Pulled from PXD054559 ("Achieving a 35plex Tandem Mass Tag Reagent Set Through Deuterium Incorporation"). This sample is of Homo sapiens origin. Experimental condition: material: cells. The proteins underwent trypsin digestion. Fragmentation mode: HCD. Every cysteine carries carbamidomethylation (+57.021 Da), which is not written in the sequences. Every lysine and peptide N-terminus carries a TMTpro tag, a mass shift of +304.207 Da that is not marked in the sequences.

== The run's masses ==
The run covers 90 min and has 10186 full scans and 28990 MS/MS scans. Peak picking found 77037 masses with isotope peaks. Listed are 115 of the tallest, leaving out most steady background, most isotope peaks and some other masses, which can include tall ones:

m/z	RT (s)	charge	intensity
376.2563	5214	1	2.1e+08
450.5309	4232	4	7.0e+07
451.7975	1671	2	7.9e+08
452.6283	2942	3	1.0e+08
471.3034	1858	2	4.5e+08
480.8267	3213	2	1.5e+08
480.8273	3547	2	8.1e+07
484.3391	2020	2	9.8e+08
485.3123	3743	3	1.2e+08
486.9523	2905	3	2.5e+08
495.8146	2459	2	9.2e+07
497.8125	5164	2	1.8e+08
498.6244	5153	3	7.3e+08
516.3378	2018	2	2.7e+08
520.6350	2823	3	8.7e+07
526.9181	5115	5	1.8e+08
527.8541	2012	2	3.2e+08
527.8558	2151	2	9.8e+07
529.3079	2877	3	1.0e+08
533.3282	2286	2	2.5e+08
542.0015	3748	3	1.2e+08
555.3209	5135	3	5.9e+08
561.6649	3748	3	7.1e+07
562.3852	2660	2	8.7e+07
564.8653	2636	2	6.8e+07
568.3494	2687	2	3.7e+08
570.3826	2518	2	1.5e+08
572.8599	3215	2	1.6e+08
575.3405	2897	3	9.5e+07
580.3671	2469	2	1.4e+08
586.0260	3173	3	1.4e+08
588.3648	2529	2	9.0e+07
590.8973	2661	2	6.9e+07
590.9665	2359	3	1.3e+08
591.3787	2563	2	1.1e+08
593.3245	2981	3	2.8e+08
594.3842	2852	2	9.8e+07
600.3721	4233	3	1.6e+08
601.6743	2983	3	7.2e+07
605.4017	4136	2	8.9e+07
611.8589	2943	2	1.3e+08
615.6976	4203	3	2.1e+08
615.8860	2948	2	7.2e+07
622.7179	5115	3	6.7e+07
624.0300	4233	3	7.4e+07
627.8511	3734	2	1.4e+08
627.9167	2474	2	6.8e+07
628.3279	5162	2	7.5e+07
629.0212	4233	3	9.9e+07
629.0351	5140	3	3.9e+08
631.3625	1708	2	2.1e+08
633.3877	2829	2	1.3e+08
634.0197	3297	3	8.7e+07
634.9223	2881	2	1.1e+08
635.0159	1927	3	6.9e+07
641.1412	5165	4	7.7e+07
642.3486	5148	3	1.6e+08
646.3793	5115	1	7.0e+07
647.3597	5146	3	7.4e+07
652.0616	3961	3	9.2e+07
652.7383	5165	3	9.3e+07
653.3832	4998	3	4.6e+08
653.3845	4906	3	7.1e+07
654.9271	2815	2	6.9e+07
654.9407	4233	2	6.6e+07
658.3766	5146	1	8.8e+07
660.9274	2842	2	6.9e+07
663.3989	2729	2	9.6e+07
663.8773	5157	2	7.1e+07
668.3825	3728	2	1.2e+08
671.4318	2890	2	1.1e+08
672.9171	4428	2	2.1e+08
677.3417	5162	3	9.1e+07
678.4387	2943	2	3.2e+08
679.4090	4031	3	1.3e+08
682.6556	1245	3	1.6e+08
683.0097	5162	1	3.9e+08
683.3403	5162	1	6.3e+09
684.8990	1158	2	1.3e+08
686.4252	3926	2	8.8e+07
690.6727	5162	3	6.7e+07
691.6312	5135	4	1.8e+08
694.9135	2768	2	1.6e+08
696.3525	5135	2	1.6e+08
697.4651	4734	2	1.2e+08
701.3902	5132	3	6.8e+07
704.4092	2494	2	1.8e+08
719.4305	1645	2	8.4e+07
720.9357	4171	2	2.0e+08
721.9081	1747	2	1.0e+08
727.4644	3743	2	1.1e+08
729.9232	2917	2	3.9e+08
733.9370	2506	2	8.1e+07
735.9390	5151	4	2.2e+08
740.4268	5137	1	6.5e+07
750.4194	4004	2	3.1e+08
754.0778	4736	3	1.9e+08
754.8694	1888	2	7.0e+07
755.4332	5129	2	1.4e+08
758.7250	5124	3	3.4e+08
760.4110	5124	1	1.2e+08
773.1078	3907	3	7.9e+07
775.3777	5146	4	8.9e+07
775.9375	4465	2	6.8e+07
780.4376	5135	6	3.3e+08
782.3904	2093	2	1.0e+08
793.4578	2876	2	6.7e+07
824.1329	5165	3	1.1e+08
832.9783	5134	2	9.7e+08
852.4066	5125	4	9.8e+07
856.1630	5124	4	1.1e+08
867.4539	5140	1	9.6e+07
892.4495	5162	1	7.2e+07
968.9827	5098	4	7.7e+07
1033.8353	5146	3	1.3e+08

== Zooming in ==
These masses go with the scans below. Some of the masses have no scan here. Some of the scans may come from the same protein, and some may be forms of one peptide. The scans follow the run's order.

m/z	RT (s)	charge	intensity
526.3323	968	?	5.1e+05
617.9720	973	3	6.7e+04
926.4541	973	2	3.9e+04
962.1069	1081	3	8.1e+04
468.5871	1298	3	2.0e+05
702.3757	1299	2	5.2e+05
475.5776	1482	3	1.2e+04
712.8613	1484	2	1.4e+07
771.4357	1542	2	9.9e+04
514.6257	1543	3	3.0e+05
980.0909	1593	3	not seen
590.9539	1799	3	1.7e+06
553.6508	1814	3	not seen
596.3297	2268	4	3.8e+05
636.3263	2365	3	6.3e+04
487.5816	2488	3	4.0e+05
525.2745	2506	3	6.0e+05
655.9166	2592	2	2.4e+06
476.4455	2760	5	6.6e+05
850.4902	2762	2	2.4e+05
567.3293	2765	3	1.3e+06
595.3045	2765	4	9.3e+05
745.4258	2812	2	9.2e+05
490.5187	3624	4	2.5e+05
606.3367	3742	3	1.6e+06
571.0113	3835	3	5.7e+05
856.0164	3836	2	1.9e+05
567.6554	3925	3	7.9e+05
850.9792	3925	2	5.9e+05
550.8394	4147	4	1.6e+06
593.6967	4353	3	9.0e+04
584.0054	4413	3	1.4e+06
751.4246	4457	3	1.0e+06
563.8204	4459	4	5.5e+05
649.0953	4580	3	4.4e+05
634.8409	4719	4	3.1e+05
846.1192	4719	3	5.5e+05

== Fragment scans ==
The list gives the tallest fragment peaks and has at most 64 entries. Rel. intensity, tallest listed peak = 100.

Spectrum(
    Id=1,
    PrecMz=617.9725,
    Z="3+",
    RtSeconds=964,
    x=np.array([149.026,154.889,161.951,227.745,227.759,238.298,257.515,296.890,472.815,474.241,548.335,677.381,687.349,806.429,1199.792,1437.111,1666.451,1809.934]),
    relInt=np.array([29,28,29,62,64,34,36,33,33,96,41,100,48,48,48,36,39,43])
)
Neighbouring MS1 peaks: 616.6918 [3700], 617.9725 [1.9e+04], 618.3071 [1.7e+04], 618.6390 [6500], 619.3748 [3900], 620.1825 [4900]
Ranked matches:
#1 VSGEEETENVGGANR - very likely, 90%
Fragment matches: y_5 (474.241); b_3 (548.335); b_4 (677.381); y_7 (687.349); b_5 (806.429)

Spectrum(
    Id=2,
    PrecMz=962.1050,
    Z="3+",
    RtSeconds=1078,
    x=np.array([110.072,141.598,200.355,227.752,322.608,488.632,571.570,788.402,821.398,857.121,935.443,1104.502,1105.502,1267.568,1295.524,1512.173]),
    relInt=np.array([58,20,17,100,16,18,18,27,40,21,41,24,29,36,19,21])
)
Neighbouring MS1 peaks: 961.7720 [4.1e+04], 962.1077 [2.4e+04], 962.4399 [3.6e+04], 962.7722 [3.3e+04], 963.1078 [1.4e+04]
Ranked matches:
#1 NASEDNHSENTLYSNDNGSNLQR via the M+1 peak - likely, 65%
#2 NASEDNHSEN[Deamidated]TLYSNDNGSNLQR - long shot, 20%
The extra dalton could be deamidation or an isotope peak.
Fragment matches (first sequence): imm. H (110.072); y_7 (788.402); b_5 (821.398); b_6 (935.443); y_10 (1104.502); y_10 M+1 (1105.502); y_11 (1267.568)

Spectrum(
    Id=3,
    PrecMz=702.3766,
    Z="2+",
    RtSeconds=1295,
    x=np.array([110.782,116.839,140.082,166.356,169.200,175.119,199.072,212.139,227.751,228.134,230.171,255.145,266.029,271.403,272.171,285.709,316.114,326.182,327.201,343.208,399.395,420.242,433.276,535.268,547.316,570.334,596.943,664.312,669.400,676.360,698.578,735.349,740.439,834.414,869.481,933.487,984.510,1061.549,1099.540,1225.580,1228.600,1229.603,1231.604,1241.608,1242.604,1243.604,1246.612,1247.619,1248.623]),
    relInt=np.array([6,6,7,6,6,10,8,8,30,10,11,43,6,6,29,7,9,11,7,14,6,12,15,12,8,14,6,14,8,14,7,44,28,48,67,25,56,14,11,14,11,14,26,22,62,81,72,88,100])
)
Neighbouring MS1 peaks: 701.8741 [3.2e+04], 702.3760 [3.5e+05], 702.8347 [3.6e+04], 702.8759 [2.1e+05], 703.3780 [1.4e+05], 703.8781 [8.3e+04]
Ranked matches:
#1 DDEAVVQAPR - near certain, 99%
Fragment matches: y_1 (175.119); y_2-NH3 (255.145); y_2 (272.171); internal DEA (316.114); y_3-NH3 (326.182); internal VVQ (327.201); y_3 (343.208); b_1 (420.242); b_2 (535.268); y_5 (570.334); b_3 (664.312); y_6 (669.400); b_4 (735.349); y_7 (740.439); b_5 (834.414); y_8 (869.481); b_6 (933.487); y_9 (984.510); b_7 (1061.549)

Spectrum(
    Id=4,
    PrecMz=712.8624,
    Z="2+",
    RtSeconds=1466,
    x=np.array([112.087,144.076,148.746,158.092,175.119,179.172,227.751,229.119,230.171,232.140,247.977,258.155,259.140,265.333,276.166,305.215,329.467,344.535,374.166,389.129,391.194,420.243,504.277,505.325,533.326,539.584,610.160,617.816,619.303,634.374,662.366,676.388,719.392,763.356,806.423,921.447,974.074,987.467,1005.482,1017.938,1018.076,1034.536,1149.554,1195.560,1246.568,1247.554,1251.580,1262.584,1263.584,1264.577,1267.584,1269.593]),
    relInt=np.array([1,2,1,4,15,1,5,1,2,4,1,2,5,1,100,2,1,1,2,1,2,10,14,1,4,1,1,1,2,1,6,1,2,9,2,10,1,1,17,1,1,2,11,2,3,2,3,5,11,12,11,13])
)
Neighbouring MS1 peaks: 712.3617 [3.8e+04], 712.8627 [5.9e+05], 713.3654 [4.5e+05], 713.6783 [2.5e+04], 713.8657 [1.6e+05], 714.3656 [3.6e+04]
Ranked matches:
#1 DLEGSDIDTR - near certain, 99%
Fragment matches: imm. R-NH3 (112.087); y_1-NH3 (158.092); y_1 (175.119); internal DI (229.119); y_2-H2O (258.155); y_2-NH3 (259.140); y_2 (276.166); cleaved tag (305.215); y_3-NH3 (374.166); internal EGSD (389.129); y_3 (391.194); b_1 (420.243); y_4 (504.277); a_2 (505.325); b_2 (533.326); y_5 (619.303); a_3 (634.374); b_3 (662.366); b_4 (719.392); y_7 (763.356); b_5 (806.423); b_6 (921.447); y_9-H2O (987.467); y_9 (1005.482); b_7 (1034.536); b_8 (1149.554)

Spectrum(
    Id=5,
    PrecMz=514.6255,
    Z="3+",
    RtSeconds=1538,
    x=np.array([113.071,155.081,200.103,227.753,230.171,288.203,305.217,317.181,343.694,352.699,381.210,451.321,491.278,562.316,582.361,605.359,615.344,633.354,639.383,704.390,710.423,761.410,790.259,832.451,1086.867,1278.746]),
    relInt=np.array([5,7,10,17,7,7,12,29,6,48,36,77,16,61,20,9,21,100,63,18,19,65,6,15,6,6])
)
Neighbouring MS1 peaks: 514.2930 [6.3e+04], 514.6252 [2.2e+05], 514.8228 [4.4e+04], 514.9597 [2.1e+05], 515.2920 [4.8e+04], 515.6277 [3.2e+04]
Ranked matches:
#1 GEAAAGAAGMK - near certain, 99%
Fragment matches: internal AAG (200.103); cleaved tag (305.217); y_1 (451.321); b_2 (491.278); b_3 (562.316); y_2 (582.361); a_4 (605.359); b_4-H2O (615.344); b_4 (633.354); y_3 (639.383); b_5 (704.390); y_4 (710.423); b_6 (761.410); b_7 (832.451)

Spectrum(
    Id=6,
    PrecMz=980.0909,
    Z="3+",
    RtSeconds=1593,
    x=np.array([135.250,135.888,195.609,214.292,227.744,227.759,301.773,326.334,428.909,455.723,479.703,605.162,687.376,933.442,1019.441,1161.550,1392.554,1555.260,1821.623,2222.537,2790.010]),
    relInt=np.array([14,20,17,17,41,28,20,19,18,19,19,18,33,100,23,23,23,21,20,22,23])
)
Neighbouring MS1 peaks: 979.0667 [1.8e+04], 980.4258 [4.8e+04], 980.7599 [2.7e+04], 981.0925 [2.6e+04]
Ranked matches:
#1 GGPGGGMDVEQQEEEDNDEEAAAGSR - toss-up, 60%
Fragment matches: y_4++ (195.609); b_6 (687.376); b_8 (933.442); y_10 (1019.441); b_10 (1161.550); y_13 (1392.554)

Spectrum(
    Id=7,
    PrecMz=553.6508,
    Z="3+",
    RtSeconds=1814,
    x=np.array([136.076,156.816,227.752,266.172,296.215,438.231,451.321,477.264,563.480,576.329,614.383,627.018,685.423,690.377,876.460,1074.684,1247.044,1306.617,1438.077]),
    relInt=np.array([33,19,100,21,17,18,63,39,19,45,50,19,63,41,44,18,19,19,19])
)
Ranked matches: unassigned

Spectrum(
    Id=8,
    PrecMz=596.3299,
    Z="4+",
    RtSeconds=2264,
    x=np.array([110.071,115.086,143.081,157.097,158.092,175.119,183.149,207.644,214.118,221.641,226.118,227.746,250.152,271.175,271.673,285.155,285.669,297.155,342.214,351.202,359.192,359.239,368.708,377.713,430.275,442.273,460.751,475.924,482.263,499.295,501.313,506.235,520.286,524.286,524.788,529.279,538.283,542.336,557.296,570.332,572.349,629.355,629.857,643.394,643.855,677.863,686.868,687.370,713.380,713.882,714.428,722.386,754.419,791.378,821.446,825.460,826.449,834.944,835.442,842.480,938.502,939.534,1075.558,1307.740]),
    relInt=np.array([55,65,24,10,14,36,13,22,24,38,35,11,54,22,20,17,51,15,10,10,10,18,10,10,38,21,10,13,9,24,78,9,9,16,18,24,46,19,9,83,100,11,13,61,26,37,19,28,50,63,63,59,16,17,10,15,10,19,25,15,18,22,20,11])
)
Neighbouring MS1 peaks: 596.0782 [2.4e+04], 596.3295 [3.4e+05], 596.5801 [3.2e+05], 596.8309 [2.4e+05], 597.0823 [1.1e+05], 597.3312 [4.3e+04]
Ranked matches:
#1 HGAPSPSHPISAPQAAAAAALR - near certain, 99%
Fragment matches: imm. H (110.071); internal AA-CO (115.086); internal AA (143.081); y_1-NH3 (158.092); y_1 (175.119); internal AAA (214.118); b_1++ (221.641); internal PQ (226.118); b_2++ (250.152); y_2-NH3 (271.175); internal AAAA (285.155); b_3++ (285.669); internal APQ (297.155); y_3-NH3 (342.214); b_8+++ (359.192); y_3 (359.239); b_5-H2O++ (368.708); b_5++ (377.713); y_4 (430.275); b_1 (442.273); b_7-H2O++ (460.751); b_2 (499.295); y_5 (501.313); internal PSPSH (506.235); b_8-H2O++ (529.279); b_8++ (538.283); a_3 (542.336); b_3 (570.332); y_6 (572.349); y_7 (643.394); b_11-H2O++ (677.863); b_11++ (686.868); b_11++ M+1 (687.370); b_12-H2O++ (713.380); b_12-H2O++ M+1 (713.882); y_8 (714.428); b_12++ (722.386); b_5 (754.419); y_9-NH3 (825.460); b_14++ (834.944); b_14++ M+1 (835.442); y_9 (842.480); b_7 (938.502); y_10 (939.534); b_8 (1075.558); y_14 (1307.740)

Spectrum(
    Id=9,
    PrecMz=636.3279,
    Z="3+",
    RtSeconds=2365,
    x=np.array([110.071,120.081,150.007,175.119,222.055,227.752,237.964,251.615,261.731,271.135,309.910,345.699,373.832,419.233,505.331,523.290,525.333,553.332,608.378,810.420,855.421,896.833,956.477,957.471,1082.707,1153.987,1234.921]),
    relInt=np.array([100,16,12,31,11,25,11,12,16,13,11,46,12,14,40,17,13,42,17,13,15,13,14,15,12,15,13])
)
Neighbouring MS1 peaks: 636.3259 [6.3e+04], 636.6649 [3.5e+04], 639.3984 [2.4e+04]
Ranked matches:
#1 TFHFNTVEEVHSR - near certain, 98%
Fragment matches: imm. H (110.071); imm. F (120.081); y_1 (175.119); b_3++ (345.699); b_4++ (419.233); a_2 (525.333); b_2 (553.332); y_7 (855.421); y_8 (956.477)

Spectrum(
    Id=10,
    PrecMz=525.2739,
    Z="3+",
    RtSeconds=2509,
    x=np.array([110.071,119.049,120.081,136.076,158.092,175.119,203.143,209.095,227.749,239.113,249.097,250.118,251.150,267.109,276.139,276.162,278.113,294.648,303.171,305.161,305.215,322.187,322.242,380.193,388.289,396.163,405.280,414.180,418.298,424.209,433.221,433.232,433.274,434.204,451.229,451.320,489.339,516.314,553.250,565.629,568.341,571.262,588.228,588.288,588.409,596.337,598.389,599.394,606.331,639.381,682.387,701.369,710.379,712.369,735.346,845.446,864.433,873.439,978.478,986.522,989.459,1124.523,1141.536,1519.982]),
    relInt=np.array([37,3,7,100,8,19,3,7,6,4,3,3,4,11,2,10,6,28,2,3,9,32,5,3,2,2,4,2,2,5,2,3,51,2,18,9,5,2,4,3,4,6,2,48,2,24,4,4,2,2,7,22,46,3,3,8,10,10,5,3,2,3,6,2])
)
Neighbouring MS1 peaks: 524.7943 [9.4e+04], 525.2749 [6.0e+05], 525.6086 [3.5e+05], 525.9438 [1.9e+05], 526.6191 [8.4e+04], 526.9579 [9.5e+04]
Ranked matches:
#1 QYNYLHEFR - near certain, 99%
Fragment matches: imm. H (110.071); imm. F (120.081); imm. Y (136.076); y_1-NH3 (158.092); y_1 (175.119); internal HE-CO (239.113); internal HE-H2O (249.097); internal YN-CO (250.118); internal LH (251.150); internal HE (267.109); internal YN (278.113); y_4++ (294.648); y_2-NH3 (305.161); cleaved tag (305.215); y_2 (322.187); internal LHE (380.193); internal HEF-H2O (396.163); a_1 (405.280); internal HEF (414.180); y_6-NH3++ (424.209); y_3-H2O (433.221); b_1 (433.274); y_3-NH3 (434.204); y_3 (451.229); a_2 (568.341); y_4-NH3 (571.262); y_4 (588.288); b_2 (596.337); a_3 (682.387); y_5 (701.369); b_3 (710.379); a_4 (845.446); y_6 (864.433); b_4 (873.439); y_7 (978.478); b_5 (986.522); y_8-NH3 (1124.523); y_8 (1141.536)

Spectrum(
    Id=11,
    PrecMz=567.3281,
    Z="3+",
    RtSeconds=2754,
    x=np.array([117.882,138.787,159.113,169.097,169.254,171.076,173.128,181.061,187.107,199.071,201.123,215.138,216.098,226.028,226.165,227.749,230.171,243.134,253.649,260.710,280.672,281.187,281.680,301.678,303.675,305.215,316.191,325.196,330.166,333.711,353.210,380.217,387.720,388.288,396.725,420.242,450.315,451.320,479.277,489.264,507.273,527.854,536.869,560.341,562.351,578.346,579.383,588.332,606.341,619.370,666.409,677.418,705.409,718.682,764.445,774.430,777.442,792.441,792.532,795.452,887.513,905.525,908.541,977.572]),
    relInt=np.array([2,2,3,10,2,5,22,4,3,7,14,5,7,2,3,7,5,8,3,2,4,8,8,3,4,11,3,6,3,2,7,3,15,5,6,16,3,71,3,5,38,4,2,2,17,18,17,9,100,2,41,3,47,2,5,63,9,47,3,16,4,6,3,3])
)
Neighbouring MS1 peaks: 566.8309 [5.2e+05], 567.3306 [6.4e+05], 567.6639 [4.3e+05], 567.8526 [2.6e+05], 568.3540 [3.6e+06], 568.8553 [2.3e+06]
Ranked matches:
#1 DSVVSLESQK - near certain, 99%
Fragment matches: internal SV-CO (159.113); internal SV-H2O (169.097); internal SL-CO (173.128); internal SV (187.107); internal SL (201.123); internal LE-CO (215.138); internal SQ (216.098); y_1++ (226.165); internal LE (243.134); y_2-NH3++ (281.680); cleaved tag (305.215); y_3-NH3++ (325.196); internal SLE (330.166); y_3++ (333.711); b_1 (420.242); y_1 (451.320); a_2 (479.277); b_2-H2O (489.264); b_2 (507.273); y_2-NH3 (562.351); a_3 (578.346); y_2 (579.383); b_3-H2O (588.332); b_3 (606.341); y_3 (666.409); a_4 (677.418); b_4 (705.409); a_5 (764.445); b_5-H2O (774.430); y_4-H2O (777.442); b_5 (792.441); y_4 (795.452); b_6-H2O (887.513); b_6 (905.525); y_5 (908.541)

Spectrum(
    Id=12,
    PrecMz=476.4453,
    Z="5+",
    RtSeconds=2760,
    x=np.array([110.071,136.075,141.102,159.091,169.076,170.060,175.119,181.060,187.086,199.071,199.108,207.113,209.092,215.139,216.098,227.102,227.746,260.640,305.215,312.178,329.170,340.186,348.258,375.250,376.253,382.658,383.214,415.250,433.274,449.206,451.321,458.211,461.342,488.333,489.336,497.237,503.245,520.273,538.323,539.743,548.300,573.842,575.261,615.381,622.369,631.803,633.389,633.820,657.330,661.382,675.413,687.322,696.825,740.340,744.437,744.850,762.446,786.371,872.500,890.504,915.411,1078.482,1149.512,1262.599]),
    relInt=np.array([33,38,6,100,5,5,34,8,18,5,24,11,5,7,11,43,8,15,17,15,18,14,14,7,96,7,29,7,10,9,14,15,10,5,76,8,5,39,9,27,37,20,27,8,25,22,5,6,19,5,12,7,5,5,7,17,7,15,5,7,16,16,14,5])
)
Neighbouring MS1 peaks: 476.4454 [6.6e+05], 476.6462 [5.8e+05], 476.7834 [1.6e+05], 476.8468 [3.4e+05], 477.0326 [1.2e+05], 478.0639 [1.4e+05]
Ranked matches:
#1 AIWSQPELAYEEHHAHR - near certain, 99%
Fragment matches: imm. H (110.071); imm. Y (136.075); imm. W (159.091); y_1 (175.119); internal PE-CO (199.108); internal PE-H2O (209.092); internal SQ (216.098); internal PE (227.102); y_4++ (260.640); cleaved tag (305.215); y_2 (312.178); y_5++ (329.170); internal PEL (340.186); a_1 (348.258); b_1 (376.253); y_3 (383.214); y_7-H2O++ (449.206); y_7++ (458.211); a_2 (461.342); b_2 (489.336); y_4-NH3 (503.245); y_4 (520.273); y_8++ (539.743); y_9++ (575.261); y_10++ (631.803); y_5 (657.330); b_3 (675.413); y_11-H2O++ (687.322); b_4-H2O (744.437); y_12++ (744.850); b_4 (762.446); y_6 (786.371); b_5-H2O (872.500); b_5 (890.504); y_7 (915.411); y_8 (1078.482); y_9 (1149.512); y_10 (1262.599)

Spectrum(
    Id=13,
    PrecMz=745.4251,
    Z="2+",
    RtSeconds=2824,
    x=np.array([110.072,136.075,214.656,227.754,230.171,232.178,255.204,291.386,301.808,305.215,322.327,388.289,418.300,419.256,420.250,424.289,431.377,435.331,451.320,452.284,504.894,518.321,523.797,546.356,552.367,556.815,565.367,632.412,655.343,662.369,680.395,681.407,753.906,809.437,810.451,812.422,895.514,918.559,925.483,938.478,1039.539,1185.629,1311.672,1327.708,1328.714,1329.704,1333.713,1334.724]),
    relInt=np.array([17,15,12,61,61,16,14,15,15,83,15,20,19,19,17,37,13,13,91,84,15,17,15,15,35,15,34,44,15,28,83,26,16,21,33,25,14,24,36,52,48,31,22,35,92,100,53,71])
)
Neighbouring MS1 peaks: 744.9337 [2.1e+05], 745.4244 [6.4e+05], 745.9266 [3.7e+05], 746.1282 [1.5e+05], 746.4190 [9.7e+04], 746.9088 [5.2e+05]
Ranked matches:
#1 FIDEETK - near certain, 99%
Fragment matches: cleaved tag (305.215); a_1 (424.289); y_1 (451.320); b_1 (452.284); y_2 (552.367); b_2 (565.367); b_3 (680.395); y_3 (681.407); b_4 (809.437); y_4 (810.451); y_5 (925.483); b_5 (938.478); b_6 (1039.539)

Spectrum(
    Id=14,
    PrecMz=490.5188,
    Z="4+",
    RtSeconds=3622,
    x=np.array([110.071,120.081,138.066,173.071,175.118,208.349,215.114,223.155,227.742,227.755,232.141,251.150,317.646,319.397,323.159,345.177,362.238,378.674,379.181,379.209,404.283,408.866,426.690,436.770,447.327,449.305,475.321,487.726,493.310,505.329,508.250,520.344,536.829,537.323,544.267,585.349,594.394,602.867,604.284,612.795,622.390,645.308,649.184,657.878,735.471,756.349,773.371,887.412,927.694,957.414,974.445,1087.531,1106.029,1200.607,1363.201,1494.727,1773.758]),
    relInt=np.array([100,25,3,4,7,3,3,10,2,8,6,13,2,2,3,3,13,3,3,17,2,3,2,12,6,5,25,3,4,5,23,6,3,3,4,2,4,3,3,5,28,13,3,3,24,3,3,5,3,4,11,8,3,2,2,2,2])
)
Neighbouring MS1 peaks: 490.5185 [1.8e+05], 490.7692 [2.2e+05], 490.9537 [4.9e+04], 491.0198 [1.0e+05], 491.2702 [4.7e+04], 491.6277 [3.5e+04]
Ranked matches:
#1 GIFLHLSNQHEFGR - near certain, 99%
Fragment matches: imm. H (110.071); imm. F (120.081); y_1 (175.118); y_2-NH3 (215.114); internal LH-CO (223.155); y_2 (232.141); internal LH (251.150); y_5++ (323.159); b_1 (362.238); y_6-NH3++ (378.674); y_3 (379.209); y_10+++ (408.866); b_5++ (436.770); a_2 (447.327); b_2 (475.321); y_8++ (487.726); b_6++ (493.310); y_4 (508.250); b_7++ (536.829); y_9++ (544.267); a_3 (594.394); y_10-NH3++ (604.284); y_10++ (612.795); b_3 (622.390); y_5 (645.308); b_9++ (657.878); b_4 (735.471); y_6-NH3 (756.349); y_6 (773.371); y_7 (887.412); y_8-NH3 (957.414); y_8 (974.445); y_9 (1087.531)

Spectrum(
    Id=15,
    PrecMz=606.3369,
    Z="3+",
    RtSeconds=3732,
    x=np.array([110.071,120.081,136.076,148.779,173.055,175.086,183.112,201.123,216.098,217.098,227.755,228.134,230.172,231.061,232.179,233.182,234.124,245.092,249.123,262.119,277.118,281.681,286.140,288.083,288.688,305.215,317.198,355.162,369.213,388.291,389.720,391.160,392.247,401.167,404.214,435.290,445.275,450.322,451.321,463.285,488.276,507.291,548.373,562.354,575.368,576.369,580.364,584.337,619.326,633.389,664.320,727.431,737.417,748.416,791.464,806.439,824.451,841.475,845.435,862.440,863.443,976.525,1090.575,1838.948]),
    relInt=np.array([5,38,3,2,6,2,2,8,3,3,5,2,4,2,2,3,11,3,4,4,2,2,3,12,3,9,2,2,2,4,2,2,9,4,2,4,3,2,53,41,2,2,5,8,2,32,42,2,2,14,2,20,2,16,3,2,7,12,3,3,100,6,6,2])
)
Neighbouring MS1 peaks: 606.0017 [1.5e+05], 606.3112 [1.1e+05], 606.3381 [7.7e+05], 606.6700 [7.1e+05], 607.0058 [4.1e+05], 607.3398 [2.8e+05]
Ranked matches:
#1 SALGDDINFEK - near certain, 99%
Fragment matches: imm. F (120.081); internal GD (173.055); internal IN (228.134); internal DD (231.061); internal NF-CO (234.124); internal FE-CO (249.123); internal NF (262.119); internal FE (277.118); y_2-H2O++ (281.681); internal LGD (286.140); internal GDD (288.083); cleaved tag (305.215); internal NFE (391.160); b_1 (392.247); internal LGDD (401.167); a_2 (435.290); b_2-H2O (445.275); y_1 (451.321); b_2 (463.285); a_3 (548.373); y_2-H2O (562.354); b_3 (576.369); y_2 (580.364); b_4 (633.389); y_3 (727.431); b_5 (748.416); y_4-NH3 (824.451); y_4 (841.475); b_6-H2O (845.435); b_6 (863.443); b_7 (976.525); b_8 (1090.575)

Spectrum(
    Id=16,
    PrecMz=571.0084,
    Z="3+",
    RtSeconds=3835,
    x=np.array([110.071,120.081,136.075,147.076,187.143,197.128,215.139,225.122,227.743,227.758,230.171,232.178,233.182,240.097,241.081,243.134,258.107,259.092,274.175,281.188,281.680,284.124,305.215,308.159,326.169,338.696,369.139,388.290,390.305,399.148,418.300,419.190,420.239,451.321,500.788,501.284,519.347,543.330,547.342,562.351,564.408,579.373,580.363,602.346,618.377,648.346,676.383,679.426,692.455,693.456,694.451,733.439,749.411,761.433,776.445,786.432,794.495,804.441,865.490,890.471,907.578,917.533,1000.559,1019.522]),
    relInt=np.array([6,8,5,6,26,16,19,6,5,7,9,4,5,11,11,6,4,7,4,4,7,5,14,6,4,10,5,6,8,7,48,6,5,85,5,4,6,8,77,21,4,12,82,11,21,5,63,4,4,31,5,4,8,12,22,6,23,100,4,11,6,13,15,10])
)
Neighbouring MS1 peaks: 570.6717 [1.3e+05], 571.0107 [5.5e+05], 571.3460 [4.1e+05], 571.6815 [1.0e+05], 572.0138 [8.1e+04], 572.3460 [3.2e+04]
Ranked matches:
#1 IEEQLTLEK - near certain, 99%
Fragment matches: internal LT-CO (187.143); internal LT-H2O (197.128); internal LT (215.139); internal LE-H2O (225.122); internal EQ-H2O (240.097); internal EE-H2O (241.081); internal LE (243.134); internal EQ (258.107); internal EE (259.092); y_2-H2O++ (281.680); cleaved tag (305.215); a_1 (390.305); b_1 (418.300); y_1 (451.321); a_2 (519.347); b_2 (547.342); y_2-H2O (562.351); y_2 (580.363); b_3 (676.383); a_4 (776.445); b_4-H2O (786.432); y_4 (794.495); b_4 (804.441); y_5 (907.578); b_5 (917.533); b_6-H2O (1000.559)

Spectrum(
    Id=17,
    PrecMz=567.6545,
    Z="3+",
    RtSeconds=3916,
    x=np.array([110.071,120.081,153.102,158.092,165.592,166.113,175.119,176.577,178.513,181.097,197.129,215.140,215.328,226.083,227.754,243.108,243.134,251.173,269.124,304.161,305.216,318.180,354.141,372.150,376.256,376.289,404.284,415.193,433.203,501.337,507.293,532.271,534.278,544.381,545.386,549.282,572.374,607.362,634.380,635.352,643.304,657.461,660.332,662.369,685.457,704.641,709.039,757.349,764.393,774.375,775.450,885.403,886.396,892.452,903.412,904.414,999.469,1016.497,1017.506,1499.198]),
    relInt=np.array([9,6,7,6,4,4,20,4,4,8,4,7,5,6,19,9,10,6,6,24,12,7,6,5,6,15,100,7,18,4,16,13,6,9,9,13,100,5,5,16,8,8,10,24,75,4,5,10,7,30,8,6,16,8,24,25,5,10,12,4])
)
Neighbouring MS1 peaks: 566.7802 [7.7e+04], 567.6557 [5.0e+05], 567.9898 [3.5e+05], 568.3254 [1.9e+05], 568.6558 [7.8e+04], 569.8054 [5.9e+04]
Ranked matches:
#1 VPALLENQVEER - near certain, 99%
Fragment matches: y_1-NH3 (158.092); y_1 (175.119); internal LE-CO (215.140); internal NQ (243.108); internal LE (243.134); y_2 (304.161); cleaved tag (305.216); internal ENQ-H2O (354.141); internal ENQ (372.150); a_1 (376.289); b_1 (404.284); y_3-H2O (415.193); y_3 (433.203); b_2 (501.337); y_4 (532.271); a_3 (544.381); b_3 (572.374); y_5-NH3 (643.304); a_4 (657.461); y_5 (660.332); b_4 (685.457); y_6-NH3 (757.349); y_6 (774.375); y_7-H2O (885.403); y_7-NH3 (886.396); y_7 (903.412); y_7 M+1 (904.414); y_8-NH3 (999.469); y_8 (1016.497); y_8 M+1 (1017.506)

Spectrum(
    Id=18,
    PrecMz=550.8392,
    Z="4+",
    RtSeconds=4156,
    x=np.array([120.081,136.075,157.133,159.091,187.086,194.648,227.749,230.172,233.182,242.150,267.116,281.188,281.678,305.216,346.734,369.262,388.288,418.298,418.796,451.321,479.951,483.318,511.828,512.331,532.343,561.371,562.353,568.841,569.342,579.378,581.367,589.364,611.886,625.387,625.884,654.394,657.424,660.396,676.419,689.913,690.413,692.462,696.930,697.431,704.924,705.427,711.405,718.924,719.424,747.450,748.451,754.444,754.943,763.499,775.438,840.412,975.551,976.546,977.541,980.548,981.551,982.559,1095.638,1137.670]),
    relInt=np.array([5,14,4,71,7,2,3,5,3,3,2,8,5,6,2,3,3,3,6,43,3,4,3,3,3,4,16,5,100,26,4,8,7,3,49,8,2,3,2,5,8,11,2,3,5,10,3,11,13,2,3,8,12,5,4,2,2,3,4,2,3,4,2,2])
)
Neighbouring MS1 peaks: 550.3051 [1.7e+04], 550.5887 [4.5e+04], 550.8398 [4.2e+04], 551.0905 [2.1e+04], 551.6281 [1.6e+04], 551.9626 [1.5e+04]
Ranked matches:
#1 KVEGDIWALQK via the M+1 peak - near certain, 99%
Fragment matches: imm. W (159.091); internal LQ (242.150); y_2-NH3++ (281.678); cleaved tag (305.216); y_3++ (346.734); b_1++ (369.262); b_2++ (418.796); y_1 (451.321); b_3++ (483.318); b_4++ (511.828); b_4++ M+1 (512.331); y_2-H2O (561.371); y_2-NH3 (562.353); b_5++ (569.342); y_2 (579.378); b_6++ (625.884); y_3 (692.462); b_7++ (718.924); b_7++ M+1 (719.424); b_8++ (754.444); b_8++ M+1 (754.943); y_4 (763.499); b_5 (1137.670)

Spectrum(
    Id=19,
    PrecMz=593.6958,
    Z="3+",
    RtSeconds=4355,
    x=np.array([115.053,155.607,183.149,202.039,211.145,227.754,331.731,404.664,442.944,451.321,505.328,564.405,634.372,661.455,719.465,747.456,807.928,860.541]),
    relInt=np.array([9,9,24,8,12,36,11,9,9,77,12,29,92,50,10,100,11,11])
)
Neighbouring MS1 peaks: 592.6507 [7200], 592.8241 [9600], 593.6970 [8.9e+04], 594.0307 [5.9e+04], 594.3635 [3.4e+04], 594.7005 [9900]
Ranked matches:
#1 TVELIEEPIK - near certain, 99%
Fragment matches: internal PI-CO (183.149); internal PI (211.145); y_1 (451.321); b_2 (505.328); y_2 (564.405); b_3 (634.372); y_3 (661.455); a_4 (719.465); b_4 (747.456); b_5 (860.541)

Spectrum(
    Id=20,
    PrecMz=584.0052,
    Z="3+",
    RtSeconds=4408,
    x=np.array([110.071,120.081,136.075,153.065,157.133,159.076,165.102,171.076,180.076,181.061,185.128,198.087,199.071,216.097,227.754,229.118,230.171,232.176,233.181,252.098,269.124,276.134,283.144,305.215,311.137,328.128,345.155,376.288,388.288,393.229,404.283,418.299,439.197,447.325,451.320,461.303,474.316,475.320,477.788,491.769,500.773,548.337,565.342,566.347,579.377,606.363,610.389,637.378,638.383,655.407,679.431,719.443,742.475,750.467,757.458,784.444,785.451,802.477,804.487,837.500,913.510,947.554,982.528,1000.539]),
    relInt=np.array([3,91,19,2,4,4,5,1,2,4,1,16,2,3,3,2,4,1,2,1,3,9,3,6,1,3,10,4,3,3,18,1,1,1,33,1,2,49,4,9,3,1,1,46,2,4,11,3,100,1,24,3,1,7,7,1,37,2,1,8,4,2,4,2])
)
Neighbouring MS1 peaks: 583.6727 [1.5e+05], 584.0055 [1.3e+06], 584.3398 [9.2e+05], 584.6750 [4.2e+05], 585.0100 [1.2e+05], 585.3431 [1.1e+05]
Ranked matches:
#1 VAYFQSALDK - near certain, 99%
Fragment matches: imm. F (120.081); imm. Y (136.075); internal AL-CO (157.133); internal SA (159.076); internal AL (185.128); internal QS-H2O (198.087); internal QS (216.097); internal LD (229.118); internal FQ (276.134); internal YF-CO (283.144); cleaved tag (305.215); internal YF (311.137); a_1 (376.288); b_1 (404.283); internal YFQ (439.197); a_2 (447.325); y_1 (451.320); b_2 (475.320); y_2-H2O (548.337); y_2 (566.347); a_3 (610.389); b_3 (638.383); y_3 (679.431); y_4 (750.467); a_4 (757.458); b_4 (785.451); y_5 (837.500); b_5 (913.510); y_6-H2O (947.554); b_6-H2O (982.528); b_6 (1000.539)

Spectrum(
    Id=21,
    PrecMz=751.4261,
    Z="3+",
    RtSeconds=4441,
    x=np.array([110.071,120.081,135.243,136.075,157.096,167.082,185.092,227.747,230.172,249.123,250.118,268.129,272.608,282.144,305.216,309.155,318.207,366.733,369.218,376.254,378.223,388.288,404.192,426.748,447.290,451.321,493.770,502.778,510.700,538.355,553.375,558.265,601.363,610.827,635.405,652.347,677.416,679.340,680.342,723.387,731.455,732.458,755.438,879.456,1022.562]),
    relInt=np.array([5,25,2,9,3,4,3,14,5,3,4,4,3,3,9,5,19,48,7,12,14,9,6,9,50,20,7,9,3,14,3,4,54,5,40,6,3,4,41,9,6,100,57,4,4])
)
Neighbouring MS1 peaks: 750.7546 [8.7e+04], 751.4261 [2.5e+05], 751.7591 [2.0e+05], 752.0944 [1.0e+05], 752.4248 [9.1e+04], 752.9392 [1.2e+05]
Ranked matches:
#1 AAPGPGPSTFSFVPPSK - near certain, 99%
Fragment matches: imm. F (120.081); internal PS-CO (157.096); internal PS-H2O (167.082); internal PS (185.092); internal TF (249.123); internal PPS (282.144); cleaved tag (305.216); internal PGPG (309.155); y_3++ (318.207); y_4++ (366.733); b_1 (376.254); b_2 (447.290); y_1 (451.321); y_2 (538.355); b_4 (601.363); y_3 (635.405); y_4 (732.458); b_6 (755.438); b_9-H2O (1022.562)

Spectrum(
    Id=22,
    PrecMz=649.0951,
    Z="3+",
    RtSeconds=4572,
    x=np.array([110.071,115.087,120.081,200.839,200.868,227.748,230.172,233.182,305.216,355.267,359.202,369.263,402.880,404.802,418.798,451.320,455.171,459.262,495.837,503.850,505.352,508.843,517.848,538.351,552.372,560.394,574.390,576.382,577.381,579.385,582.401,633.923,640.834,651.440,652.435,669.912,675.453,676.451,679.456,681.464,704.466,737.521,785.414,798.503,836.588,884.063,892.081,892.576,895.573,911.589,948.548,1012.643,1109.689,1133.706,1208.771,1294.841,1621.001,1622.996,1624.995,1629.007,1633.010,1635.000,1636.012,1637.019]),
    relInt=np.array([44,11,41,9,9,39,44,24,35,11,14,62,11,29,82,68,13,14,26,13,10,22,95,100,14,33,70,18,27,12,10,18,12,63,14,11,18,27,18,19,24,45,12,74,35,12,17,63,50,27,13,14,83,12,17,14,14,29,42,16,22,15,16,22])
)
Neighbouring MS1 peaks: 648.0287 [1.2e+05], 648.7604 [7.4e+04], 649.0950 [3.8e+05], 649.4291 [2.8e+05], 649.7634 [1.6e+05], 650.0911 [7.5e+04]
Ranked matches:
#1 KVPTIFLSK - near certain, 99%
Fragment matches: imm. F (120.081); cleaved tag (305.216); b_1++ (369.263); b_2++ (418.798); y_1 (451.320); internal PTIF (459.262); b_4-H2O++ (508.843); b_4++ (517.848); y_2 (538.351); b_5++ (574.390); y_3 (651.440); b_7++ (704.466); b_1 (737.521); y_4 (798.503); b_2 (836.588); y_5 (911.589); y_6 (1012.643); y_7 (1109.689); y_8 (1208.771); b_6 (1294.841)

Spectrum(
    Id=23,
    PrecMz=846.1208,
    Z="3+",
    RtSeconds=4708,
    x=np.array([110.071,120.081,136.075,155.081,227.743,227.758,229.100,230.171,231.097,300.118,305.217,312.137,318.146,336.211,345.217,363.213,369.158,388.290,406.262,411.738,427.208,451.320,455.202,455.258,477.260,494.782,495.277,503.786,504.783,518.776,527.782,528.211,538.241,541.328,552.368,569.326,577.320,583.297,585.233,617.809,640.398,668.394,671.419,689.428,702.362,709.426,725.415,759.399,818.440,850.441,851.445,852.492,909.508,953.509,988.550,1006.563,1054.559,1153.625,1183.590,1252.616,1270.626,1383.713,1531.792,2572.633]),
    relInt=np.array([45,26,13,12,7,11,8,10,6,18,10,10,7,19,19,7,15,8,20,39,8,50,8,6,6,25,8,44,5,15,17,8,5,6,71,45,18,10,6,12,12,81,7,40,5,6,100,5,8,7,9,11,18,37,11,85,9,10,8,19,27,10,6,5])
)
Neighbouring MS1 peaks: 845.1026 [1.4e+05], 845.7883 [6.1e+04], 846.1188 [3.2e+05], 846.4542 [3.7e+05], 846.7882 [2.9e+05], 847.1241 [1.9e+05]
Ranked matches:
#1 TYVGPMTESLFPGYHTK - near certain, 99%
Fragment matches: imm. H (110.071); imm. F (120.081); imm. Y (136.075); internal GP (155.081); internal PM (229.100); internal TE (231.097); internal PGY (318.146); y_3-H2O++ (336.211); y_3++ (345.217); b_1 (406.262); y_1 (451.320); internal PGYH (455.202); y_5++ (455.258); y_6-H2O++ (494.782); y_6-NH3++ (495.277); y_6++ (503.786); a_2 (541.328); y_2 (552.368); b_2 (569.326); y_7++ (577.320); a_3 (640.398); b_3 (668.394); y_3-H2O (671.419); y_3 (689.428); b_4 (725.415); y_4 (852.492); y_5 (909.508); b_6 (953.509); y_6-H2O (988.550); y_6 (1006.563); b_7 (1054.559); y_7 (1153.625); b_8 (1183.590); b_9-H2O (1252.616); b_9 (1270.626); b_10 (1383.713)

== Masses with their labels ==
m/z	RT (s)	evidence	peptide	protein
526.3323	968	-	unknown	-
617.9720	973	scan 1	VSGEEETENVGGANR	BORCS6
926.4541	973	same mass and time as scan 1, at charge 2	VSGEEETENVGGANR	BORCS6
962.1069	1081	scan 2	NASEDNHSENTLYSNDNGSNLQR via the M+1 peak (uncertain)	SRFBP1
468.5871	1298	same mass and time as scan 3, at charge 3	DDEAVVQAPR	NUP214
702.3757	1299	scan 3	DDEAVVQAPR	NUP214
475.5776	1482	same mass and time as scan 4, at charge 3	DLEGSDIDTR	CSE1L
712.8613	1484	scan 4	DLEGSDIDTR	CSE1L
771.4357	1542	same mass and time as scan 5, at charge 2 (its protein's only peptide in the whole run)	GEAAAGAAGMK	KLC3 (rests on one peptide)
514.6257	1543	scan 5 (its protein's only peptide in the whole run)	GEAAAGAAGMK	KLC3 (rests on one peptide)
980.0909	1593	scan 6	GGPGGGMDVEQQEEEDNDEEAAAGSR (uncertain)	BORCS6, if the peptide is right
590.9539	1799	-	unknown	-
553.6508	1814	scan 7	unknown	-
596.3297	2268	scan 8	HGAPSPSHPISAPQAAAAAALR	NUP214
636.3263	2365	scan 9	TFHFNTVEEVHSR	SERPINB1
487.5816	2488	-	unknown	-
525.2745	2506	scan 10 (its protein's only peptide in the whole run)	QYNYLHEFR	CDKN3 (rests on one peptide)
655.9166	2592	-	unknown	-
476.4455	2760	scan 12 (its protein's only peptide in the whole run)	AIWSQPELAYEEHHAHR	PM20D2 (rests on one peptide)
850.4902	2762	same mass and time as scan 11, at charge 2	DSVVSLESQK	SRFBP1
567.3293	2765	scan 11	DSVVSLESQK	SRFBP1
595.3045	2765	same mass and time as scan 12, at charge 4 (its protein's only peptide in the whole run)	AIWSQPELAYEEHHAHR	PM20D2 (rests on one peptide)
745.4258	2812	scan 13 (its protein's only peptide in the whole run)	FIDEETK	SKA1 (rests on one peptide)
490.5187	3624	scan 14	GIFLHLSNQHEFGR	PLOD3
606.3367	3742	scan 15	SALGDDINFEK	SRFBP1
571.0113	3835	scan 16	IEEQLTLEK	SERPINB1
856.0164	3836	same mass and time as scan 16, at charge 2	IEEQLTLEK	SERPINB1
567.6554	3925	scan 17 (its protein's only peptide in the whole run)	VPALLENQVEER	RIOK1 (rests on one peptide)
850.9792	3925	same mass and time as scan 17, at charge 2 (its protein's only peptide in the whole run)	VPALLENQVEER	RIOK1 (rests on one peptide)
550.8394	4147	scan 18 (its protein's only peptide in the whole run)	KVEGDIWALQK via the M+1 peak	MRPL49 (rests on one peptide)
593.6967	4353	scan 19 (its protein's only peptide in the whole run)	TVELIEEPIK	MANBA (rests on one peptide)
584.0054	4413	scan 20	VAYFQSALDK	PTPN23
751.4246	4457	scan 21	AAPGPGPSTFSFVPPSK	NUP214
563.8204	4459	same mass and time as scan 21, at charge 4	AAPGPGPSTFSFVPPSK	NUP214
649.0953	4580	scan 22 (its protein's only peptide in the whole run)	KVPTIFLSK	PACS1 (rests on one peptide)
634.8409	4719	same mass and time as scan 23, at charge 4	TYVGPMTESLFPGYHTK	PLOD3
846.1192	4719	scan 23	TYVGPMTESLFPGYHTK	PLOD3

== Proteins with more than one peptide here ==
- Scans 2, 11 and 15: 3 peptides of Serum response factor-binding protein 1 (SRFBP1, Q8NEF9). These scans cover residues 76-86, 138-160 and 211-220 of its 429 residues.
- Scans 3, 8 and 21: 3 peptides of Nuclear pore complex protein Nup214 (NUP214, P35658). These scans cover residues 511-527, 1005-1014 and 1077-1098 of its 2090 residues.
- Scans 9 and 16: 2 peptides of Leukocyte elastase inhibitor (SERPINB1, P30740). These scans cover residues 57-69 and 246-254 of its 379 residues.
- Scans 14 and 23: 2 peptides of Multifunctional procollagen lysine hydroxylase and glycosyltransferase LH3 (PLOD3, O60568). These scans cover residues 501-514 and 629-645 of its 738 residues.